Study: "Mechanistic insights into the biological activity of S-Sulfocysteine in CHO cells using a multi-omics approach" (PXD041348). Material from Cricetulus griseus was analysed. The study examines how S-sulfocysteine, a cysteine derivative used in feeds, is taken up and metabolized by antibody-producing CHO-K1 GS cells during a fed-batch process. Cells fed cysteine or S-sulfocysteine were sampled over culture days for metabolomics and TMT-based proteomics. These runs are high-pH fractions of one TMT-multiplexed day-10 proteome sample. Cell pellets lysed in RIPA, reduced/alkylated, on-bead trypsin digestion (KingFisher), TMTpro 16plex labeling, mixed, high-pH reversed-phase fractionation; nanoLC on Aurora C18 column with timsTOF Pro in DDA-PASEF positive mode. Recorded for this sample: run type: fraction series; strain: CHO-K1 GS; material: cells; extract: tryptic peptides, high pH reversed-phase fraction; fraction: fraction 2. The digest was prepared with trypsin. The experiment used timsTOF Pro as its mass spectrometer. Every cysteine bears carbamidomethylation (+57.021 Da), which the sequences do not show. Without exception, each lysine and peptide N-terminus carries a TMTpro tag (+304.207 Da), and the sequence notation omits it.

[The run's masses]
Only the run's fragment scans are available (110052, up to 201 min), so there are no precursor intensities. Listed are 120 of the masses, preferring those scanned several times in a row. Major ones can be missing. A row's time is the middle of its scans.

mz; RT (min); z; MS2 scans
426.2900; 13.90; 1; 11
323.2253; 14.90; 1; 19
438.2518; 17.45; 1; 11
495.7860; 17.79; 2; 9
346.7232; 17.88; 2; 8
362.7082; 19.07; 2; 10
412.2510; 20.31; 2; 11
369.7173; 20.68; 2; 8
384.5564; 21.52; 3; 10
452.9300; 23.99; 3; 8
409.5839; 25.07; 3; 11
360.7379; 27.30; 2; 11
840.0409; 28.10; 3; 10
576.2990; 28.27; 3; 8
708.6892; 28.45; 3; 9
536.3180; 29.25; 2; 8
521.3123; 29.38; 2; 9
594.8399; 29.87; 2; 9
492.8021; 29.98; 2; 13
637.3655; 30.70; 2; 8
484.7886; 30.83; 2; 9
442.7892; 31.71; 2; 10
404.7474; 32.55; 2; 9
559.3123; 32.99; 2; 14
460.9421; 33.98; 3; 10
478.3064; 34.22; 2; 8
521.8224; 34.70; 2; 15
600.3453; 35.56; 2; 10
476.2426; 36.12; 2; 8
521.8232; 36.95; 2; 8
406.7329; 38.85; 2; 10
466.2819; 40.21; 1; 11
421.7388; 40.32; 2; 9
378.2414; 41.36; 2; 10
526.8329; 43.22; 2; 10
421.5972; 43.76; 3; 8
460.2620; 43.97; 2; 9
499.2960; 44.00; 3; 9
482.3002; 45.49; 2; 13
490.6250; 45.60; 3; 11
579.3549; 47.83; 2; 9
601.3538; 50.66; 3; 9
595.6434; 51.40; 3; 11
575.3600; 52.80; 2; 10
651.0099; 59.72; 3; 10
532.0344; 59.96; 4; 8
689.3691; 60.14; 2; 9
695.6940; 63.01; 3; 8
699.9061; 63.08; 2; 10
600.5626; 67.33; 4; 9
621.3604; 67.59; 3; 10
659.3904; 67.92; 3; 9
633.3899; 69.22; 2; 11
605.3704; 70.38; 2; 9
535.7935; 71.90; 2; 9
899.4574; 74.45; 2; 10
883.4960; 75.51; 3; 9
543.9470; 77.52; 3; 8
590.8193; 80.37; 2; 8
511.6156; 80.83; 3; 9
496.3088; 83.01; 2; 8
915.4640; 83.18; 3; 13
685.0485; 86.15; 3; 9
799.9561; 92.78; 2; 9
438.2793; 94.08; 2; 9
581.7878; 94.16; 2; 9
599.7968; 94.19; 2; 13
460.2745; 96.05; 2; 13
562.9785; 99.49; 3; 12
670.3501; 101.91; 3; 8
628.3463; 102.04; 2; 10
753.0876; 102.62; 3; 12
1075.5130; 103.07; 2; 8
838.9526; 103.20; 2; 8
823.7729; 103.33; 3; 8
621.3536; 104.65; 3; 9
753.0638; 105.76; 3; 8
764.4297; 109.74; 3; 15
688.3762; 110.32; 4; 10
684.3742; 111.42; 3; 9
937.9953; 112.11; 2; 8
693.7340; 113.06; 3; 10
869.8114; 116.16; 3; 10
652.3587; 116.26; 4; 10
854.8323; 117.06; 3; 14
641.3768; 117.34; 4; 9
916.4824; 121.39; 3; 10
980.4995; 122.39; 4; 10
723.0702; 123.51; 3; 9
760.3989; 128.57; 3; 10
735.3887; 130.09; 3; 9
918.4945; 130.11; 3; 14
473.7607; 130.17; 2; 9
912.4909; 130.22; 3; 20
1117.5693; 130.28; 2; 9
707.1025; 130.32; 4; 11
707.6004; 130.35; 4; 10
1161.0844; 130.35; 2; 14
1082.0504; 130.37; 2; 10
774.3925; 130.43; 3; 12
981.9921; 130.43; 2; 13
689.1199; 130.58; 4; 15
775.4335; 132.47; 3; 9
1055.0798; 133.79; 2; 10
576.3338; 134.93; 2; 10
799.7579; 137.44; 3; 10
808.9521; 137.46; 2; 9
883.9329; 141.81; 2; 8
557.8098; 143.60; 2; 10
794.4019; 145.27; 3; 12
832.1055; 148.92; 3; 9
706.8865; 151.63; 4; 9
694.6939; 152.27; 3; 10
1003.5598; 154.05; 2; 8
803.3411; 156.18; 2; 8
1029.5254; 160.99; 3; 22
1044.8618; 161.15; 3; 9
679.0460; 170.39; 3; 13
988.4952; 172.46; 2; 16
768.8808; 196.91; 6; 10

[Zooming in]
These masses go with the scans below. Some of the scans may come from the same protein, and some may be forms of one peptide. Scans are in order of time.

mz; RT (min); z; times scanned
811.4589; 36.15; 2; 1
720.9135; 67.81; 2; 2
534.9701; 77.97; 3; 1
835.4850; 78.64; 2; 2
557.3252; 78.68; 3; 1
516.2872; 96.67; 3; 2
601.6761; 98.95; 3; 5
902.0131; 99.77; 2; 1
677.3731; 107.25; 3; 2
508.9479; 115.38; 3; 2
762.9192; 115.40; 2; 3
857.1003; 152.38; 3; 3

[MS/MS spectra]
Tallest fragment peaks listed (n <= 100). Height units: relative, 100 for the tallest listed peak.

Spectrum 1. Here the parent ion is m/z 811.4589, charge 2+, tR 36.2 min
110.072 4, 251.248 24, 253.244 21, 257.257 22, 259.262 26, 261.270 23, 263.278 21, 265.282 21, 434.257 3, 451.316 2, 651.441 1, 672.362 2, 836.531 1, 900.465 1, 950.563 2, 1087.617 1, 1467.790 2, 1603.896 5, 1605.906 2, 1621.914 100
Ions assigned:
451.32  y1
651.44  y3
836.53  y5
950.56  y6
1087.62  y7
434.26  b1
672.36  b3
900.47  b5
1621.91  precursor
110.07  H immonium
Shortlist: {"ETHNNATVK": "good"}
Protein: hexokinase (Hk1, A0A8C2LWA1)

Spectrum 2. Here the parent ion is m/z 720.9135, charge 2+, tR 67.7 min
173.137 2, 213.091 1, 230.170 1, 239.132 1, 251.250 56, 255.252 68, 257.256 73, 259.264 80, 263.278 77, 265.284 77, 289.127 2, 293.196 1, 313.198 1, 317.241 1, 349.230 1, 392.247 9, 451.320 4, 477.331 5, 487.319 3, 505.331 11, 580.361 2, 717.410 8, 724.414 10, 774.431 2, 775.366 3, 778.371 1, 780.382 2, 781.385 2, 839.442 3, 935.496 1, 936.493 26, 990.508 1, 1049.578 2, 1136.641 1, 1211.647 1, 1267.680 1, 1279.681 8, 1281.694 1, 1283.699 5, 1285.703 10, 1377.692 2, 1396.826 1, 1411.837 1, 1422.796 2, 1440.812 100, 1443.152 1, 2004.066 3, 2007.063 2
Ions assigned:
451.32  y1
580.36  y2
724.41  y4
839.44  y5
936.49  y6
1049.58  y7
392.25  b1
505.33  b2
717.41  b4
774.43  b5
990.51  b7
487.32  b2-18
477.33  a2
1440.81  precursor
Shortlist: {"SIPDGSEK": "good"}
Protein: hexokinase (Hk1, A0A8C2LWA1)

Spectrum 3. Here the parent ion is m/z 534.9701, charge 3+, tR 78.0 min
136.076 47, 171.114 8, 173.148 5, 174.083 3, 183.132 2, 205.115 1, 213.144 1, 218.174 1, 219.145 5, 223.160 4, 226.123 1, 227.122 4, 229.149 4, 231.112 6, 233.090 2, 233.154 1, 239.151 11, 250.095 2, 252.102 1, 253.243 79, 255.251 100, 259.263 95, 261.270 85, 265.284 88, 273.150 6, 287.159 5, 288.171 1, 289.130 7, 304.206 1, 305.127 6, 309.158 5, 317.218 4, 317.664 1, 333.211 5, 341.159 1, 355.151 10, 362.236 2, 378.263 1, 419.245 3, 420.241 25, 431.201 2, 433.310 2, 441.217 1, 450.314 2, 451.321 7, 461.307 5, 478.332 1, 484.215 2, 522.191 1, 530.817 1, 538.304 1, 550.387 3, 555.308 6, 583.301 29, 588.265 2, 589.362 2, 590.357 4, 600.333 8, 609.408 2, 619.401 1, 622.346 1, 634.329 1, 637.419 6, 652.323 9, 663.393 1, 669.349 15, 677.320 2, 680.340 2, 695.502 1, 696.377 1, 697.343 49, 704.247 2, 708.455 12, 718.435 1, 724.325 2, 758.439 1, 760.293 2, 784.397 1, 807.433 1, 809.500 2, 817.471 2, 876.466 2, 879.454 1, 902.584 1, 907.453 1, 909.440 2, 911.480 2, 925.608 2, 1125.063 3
Ions assigned:
451.32  y1
550.39  y2
637.42  y3
708.46  y4
809.50  y5
420.24  b1
583.30  b2
697.34  b3
433.31  y1-18
619.40  y3-18
555.31  a2
669.35  a3
136.08  Y immonium
Shortlist: {"DYNPTASVK": "firm"}
Protein: hexokinase (Hk1, A0A8C2LWA1)

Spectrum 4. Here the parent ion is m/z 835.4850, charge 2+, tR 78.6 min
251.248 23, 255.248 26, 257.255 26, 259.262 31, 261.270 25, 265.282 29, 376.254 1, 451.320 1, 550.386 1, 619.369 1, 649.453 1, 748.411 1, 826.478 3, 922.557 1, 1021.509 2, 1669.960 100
Ions assigned:
451.32  y1
550.39  y2
649.45  y3
922.56  y6
376.25  b1
619.37  b4
748.41  b5
1021.51  b8
826.48  precursor-18(2+)
1669.96  precursor
Shortlist: {"ASGVEGTDVVK": "good"}
Protein: hexokinase (Hk1, A0A8C2LWA1)

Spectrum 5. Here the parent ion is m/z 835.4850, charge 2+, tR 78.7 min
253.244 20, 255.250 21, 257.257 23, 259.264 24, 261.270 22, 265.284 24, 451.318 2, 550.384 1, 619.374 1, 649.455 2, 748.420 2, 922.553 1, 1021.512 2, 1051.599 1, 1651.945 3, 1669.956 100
Same precursor as scan 4 and at about the same time. The peaks in common include that scan's b4, b5, b8, y1, y2, y3 and y6.
Ions assigned:
451.32  y1
550.38  y2
649.46  y3
922.55  y6
1051.60  y7
619.37  b4
748.42  b5
1021.51  b8
1669.96  precursor
Shortlist: {"ASGVEGTDVVK": "good"}
Protein: hexokinase (Hk1, A0A8C2LWA1)

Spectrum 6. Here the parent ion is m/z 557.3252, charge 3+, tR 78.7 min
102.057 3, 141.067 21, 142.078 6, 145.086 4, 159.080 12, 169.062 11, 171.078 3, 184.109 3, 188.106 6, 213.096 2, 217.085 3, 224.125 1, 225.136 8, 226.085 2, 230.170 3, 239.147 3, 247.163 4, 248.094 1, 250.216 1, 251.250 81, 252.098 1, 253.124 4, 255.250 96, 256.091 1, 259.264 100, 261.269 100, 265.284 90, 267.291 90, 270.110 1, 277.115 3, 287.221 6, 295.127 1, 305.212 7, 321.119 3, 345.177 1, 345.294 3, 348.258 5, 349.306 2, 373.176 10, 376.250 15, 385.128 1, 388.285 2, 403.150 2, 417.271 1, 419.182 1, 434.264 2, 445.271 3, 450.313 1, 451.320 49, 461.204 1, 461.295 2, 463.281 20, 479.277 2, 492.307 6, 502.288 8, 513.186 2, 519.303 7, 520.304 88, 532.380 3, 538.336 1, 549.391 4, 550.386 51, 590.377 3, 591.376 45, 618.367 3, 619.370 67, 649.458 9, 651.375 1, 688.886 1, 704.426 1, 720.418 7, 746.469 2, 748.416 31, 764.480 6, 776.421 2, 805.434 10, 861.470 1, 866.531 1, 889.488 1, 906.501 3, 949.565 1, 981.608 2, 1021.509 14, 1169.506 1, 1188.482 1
The same neutral mass as scan 4, at another charge and at about the same time. The peaks in common include scan 4's b1, b4, b5, b8, y1, y2 and y3.
Ions assigned:
451.32  y1
550.39  y2
649.46  y3
764.48  y4
376.25  b1
463.28  b2
520.30  b3
619.37  b4
748.42  b5
805.43  b6
1021.51  b8
532.38  y2-18
746.47  y4-18
445.27  b2-18
502.29  b3-18
348.26  a1
492.31  a3
591.38  a4
720.42  a5
305.21  cleaved tag
Shortlist: {"ASGVEGTDVVK": "firm"}
Protein: hexokinase (Hk1, A0A8C2LWA1)

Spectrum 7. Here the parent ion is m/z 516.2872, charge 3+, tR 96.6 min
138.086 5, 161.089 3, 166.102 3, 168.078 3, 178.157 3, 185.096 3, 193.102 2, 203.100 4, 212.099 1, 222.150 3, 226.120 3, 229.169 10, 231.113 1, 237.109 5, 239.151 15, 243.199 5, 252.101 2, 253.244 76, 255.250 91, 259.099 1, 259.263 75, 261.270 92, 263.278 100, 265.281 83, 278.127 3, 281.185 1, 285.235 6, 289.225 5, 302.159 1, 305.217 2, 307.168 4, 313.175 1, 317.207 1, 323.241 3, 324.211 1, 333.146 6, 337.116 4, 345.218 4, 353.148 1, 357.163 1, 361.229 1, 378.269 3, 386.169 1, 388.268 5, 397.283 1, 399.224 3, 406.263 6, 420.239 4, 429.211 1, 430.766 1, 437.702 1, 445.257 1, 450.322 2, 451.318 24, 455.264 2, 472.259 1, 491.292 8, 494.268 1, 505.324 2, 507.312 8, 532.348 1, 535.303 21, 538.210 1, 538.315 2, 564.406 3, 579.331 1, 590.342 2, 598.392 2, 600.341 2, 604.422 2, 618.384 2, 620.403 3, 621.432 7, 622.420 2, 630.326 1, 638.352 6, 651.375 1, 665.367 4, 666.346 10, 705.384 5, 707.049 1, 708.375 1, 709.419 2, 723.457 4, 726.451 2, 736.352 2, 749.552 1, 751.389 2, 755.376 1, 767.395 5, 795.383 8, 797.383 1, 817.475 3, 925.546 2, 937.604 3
Ions assigned:
451.32  y1
564.41  y2
621.43  y3
406.26  b1
535.30  b2
666.35  b3
795.38  b4
378.27  a1
507.31  a2
638.35  a3
767.40  a4
305.22  cleaved tag
Shortlist: {"TEMEMGLK": "good"}
Protein: hexokinase (Hk1, A0A8C2LWA1)

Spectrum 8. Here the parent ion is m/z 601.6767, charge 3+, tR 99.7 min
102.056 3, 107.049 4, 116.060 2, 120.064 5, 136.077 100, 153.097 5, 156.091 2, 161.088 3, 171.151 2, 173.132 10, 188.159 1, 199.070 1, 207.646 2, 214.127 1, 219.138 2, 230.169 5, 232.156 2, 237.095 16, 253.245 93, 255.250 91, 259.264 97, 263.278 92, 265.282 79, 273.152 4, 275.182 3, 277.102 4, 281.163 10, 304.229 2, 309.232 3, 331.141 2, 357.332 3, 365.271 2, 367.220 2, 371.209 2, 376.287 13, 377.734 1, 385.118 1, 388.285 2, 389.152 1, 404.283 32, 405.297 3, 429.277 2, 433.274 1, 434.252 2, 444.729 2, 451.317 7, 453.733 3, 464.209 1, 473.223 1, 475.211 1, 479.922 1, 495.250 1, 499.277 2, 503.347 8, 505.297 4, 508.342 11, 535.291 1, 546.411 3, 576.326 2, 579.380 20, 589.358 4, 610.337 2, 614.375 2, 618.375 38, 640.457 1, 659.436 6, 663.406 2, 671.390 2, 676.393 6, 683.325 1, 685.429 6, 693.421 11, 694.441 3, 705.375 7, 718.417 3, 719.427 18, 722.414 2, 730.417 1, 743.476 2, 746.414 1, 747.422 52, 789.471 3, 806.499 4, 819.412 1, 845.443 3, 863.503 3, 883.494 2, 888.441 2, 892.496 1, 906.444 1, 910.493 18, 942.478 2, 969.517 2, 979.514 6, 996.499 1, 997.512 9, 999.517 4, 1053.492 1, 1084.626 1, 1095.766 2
Ions assigned:
451.32  y1
508.34  y2
579.38  y3
693.42  y4
806.50  y5
404.28  b1
503.35  b2
618.38  b3
747.42  b4
910.49  b5
997.51  b6
676.39  y4-17
789.47  y5-17
979.51  b6-18
376.29  a1
719.43  a4
969.52  a6
102.06  E immonium
136.08  Y immonium
Shortlist: {"VVDEYSLNAGK": "firm"}
Protein: hexokinase (Hk1, A0A8C2LWA1)

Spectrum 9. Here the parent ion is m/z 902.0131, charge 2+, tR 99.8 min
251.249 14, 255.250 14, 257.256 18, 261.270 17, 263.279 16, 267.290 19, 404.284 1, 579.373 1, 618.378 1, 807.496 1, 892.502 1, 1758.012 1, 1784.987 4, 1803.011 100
The same neutral mass as scan 8, at another charge and at about the same time. Shared peaks include that scan's b1, b3 and y3.
Ions assigned:
579.37  y3
404.28  b1
618.38  b3
1803.01  precursor
Shortlist: {"VVDEYSLNAGK": "good"}
Protein: hexokinase (Hk1, A0A8C2LWA1)

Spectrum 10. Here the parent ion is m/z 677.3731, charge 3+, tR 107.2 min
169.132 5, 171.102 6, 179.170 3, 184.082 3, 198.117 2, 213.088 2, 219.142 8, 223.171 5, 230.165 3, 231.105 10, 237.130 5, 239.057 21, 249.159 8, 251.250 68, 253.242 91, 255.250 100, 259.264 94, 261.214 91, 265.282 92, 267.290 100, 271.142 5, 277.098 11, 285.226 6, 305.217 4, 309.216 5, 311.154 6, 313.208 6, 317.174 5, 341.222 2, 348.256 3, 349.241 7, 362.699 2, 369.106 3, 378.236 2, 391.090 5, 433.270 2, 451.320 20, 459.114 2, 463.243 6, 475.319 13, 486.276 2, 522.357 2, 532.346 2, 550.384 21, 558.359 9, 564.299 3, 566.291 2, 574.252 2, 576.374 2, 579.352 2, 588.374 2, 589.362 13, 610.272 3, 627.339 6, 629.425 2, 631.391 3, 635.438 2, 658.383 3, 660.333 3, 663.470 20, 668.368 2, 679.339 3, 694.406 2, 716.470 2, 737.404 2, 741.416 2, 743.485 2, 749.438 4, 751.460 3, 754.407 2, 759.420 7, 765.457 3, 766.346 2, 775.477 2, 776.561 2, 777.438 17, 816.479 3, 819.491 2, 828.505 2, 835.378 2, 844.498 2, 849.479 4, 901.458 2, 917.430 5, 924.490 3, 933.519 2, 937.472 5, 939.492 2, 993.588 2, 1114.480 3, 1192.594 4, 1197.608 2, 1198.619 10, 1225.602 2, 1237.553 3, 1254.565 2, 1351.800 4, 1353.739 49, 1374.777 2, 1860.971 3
Ions assigned:
451.32  y1
550.38  y2
663.47  y3
776.56  y4
627.34  y8(2+)
475.32  b2
589.36  b3
777.44  b5
937.47  b6
1254.57  b9
658.38  b4-18
Shortlist: {"GLNSTCDDSILVK": "good"}
Protein: hexokinase (Hk1, A0A8C2LWA1)

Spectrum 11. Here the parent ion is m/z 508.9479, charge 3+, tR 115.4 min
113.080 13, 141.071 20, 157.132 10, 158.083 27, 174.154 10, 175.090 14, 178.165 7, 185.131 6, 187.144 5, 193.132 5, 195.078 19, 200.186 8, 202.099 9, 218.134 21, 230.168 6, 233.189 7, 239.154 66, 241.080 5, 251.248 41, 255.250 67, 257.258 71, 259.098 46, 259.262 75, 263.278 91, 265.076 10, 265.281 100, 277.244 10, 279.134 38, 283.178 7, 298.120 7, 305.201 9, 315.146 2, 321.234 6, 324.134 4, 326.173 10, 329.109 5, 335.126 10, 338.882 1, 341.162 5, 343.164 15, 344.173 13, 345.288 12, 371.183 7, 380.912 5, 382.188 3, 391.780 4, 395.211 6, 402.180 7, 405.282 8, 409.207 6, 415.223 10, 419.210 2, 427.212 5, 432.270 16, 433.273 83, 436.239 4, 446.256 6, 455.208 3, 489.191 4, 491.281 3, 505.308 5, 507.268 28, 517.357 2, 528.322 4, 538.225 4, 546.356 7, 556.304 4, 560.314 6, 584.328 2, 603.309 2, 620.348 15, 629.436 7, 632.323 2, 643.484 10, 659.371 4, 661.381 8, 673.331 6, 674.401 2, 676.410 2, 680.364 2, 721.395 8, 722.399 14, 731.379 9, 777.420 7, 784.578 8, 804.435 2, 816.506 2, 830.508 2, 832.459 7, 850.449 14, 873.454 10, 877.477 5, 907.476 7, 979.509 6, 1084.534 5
Ions assigned:
436.24  y3
507.27  y4
620.35  y5
721.40  y6
850.45  y7
433.27  b1
546.36  b2
804.44  b4
419.21  y3-17
405.28  a1
Shortlist: {"QIEETLANFR": "good"}
Protein: hexokinase (Hk1, A0A8C2LWA1)

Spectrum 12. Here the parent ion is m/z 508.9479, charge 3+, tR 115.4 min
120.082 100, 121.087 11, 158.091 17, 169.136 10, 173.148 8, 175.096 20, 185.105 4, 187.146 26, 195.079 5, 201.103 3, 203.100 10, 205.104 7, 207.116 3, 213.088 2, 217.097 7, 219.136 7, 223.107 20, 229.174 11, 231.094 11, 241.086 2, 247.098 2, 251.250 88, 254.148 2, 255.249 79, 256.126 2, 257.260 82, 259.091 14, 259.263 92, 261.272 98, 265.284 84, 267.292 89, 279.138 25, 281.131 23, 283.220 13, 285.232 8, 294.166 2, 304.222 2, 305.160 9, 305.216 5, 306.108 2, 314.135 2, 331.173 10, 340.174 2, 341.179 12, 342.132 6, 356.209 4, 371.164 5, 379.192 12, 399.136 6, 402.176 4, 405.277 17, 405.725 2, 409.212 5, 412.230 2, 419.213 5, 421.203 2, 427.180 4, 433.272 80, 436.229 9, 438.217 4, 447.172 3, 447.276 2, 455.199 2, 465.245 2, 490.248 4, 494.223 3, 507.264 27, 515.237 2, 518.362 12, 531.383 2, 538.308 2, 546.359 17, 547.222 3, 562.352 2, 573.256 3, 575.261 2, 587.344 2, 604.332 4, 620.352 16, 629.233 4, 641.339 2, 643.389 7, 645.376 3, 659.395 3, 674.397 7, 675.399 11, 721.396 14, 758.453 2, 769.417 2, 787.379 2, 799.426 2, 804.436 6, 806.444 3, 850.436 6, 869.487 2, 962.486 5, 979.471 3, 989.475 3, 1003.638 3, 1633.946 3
The same precursor as scan 11 and at about the same time. Recurring here: scan 11's b1, b2, b4, y3, y4, y5, y6 and y7.
Ions assigned:
436.23  y3
507.26  y4
620.35  y5
721.40  y6
850.44  y7
979.47  y8
490.25  y8(2+)
433.27  b1
546.36  b2
675.40  b3
804.44  b4
158.09  y1-17
305.16  y2-17
405.28  a1
518.36  a2
120.08  F immonium
305.22  cleaved tag
121.09  F immonium iso1
Shortlist: {"QIEETLANFR": "firm"}
Protein: hexokinase (Hk1, A0A8C2LWA1)

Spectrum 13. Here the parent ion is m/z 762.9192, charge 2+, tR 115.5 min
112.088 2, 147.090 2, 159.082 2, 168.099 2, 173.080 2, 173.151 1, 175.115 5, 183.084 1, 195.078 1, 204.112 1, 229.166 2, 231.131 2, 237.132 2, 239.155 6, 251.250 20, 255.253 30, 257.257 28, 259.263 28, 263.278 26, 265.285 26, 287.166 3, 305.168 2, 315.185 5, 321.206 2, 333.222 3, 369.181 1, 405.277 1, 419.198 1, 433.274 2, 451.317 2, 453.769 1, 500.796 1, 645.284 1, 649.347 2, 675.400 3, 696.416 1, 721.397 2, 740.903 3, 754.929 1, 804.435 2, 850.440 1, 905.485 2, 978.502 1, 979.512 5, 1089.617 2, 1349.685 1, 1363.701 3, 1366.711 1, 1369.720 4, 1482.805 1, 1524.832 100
Same neutral mass as scan 11, in a different charge state and at about the same time. Recurring here: scan 11's b1, b4, y6 and y7.
Ions assigned:
721.40  y6
850.44  y7
433.27  b1
675.40  b3
804.44  b4
905.49  b5
1089.62  b7
419.20  y3-17
405.28  a1
1524.83  precursor
112.09  R-17 immonium
Shortlist: {"QIEETLANFR": "good"}
Protein: hexokinase (Hk1, A0A8C2LWA1)

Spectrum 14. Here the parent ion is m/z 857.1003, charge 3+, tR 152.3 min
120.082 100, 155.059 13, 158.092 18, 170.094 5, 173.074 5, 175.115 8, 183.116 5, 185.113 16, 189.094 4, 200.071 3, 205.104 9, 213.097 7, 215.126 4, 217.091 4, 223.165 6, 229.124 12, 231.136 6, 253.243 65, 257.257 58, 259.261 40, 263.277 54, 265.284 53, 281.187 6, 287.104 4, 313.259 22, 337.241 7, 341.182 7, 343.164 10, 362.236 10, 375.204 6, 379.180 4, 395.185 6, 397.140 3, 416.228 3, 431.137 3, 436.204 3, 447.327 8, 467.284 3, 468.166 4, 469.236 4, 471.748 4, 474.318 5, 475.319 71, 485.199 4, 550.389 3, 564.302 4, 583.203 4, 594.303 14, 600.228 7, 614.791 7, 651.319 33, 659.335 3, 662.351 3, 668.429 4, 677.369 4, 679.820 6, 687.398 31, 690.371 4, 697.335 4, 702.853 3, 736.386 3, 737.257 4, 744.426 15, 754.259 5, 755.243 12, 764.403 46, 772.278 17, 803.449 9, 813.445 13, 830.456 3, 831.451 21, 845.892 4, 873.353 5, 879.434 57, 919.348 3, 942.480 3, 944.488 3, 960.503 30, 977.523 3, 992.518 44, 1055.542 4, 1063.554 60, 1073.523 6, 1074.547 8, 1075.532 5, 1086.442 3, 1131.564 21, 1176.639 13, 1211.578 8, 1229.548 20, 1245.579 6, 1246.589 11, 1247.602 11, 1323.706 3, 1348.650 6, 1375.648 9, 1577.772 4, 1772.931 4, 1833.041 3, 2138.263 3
Ions assigned:
594.30  y5
651.32  y6
764.40  y7
879.43  y8
992.52  y9
1063.55  y10
1176.64  y11
1323.71  y12
662.35  y12(2+)
362.24  b1
475.32  b2
687.40  b4
744.43  b5
831.45  b6
960.50  b7
1074.55  b8
1131.56  b9
1246.59  b10
1577.77  b13
158.09  y1-17
813.45  b6-18
942.48  b7-18
1229.55  b10-17
1375.65  b11-18
447.33  a2
343.16  internal DLGG
600.23  internal PDGSEN
120.08  F immonium
1247.60  b10 iso1
Shortlist: {"GIPDGSENGDFLALDLGGTNFR": "firm"}
Protein: hexokinase (Hk1, A0A8C2LWA1)

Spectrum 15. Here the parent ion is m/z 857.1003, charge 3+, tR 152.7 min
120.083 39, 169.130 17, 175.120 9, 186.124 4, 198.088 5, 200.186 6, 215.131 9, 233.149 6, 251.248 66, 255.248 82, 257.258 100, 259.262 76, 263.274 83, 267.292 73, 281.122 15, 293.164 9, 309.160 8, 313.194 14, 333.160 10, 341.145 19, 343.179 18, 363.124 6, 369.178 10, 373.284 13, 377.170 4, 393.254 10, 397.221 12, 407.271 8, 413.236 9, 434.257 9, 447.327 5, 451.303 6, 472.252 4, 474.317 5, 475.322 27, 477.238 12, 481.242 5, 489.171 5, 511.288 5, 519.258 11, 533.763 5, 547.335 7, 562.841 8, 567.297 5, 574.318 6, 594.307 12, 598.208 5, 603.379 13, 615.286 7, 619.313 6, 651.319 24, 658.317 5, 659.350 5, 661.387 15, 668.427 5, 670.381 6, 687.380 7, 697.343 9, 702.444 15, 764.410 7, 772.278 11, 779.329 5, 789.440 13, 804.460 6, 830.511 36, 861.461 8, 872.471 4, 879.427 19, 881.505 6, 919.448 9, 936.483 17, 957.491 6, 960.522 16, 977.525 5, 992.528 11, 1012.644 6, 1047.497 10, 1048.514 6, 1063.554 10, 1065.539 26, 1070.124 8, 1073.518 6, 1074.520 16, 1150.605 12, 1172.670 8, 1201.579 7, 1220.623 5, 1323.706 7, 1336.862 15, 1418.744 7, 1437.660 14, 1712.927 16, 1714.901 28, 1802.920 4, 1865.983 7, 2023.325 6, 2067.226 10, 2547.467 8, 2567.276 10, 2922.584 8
Same precursor as scan 14 and at about the same time. The peaks in common include scan 14's b2, y5, y6, y7, y8, y9, y10 and y12.
Ions assigned:
175.12  y1
594.31  y5
651.32  y6
764.41  y7
879.43  y8
992.53  y9
1063.55  y10
1323.71  y12
475.32  b2
1074.52  b8
519.26  y4-18
447.33  a2
120.08  F immonium
Shortlist: {"GIPDGSENGDFLALDLGGTNFR": "good"}
Protein: hexokinase (Hk1, A0A8C2LWA1)

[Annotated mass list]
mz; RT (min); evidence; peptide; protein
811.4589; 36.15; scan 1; ETHNNATVK; Hk1
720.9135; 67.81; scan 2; SIPDGSEK; Hk1
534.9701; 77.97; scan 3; DYNPTASVK; Hk1
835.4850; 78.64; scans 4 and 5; ASGVEGTDVVK; Hk1
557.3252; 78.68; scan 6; ASGVEGTDVVK; Hk1
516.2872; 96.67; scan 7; TEMEMGLK; Hk1
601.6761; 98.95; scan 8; VVDEYSLNAGK; Hk1
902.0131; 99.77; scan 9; VVDEYSLNAGK; Hk1
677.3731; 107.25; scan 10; GLNSTCDDSILVK; Hk1
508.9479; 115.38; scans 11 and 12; QIEETLANFR; Hk1
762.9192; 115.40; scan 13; QIEETLANFR; Hk1
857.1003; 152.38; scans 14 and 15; GIPDGSENGDFLALDLGGTNFR; Hk1

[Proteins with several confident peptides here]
- Scans 1, 2, 3, 4, 5, 6, 7, 8, 9, 10, 11, 12, 13, 14 and 15: 9 peptides of hexokinase (Hk1, A0A8C2LWA1). These scans cover residues 56-64, 72-79, 179-189, 493-502, 517-524, 526-534, 542-563, 752-762 and 832-844 of its 941 residues.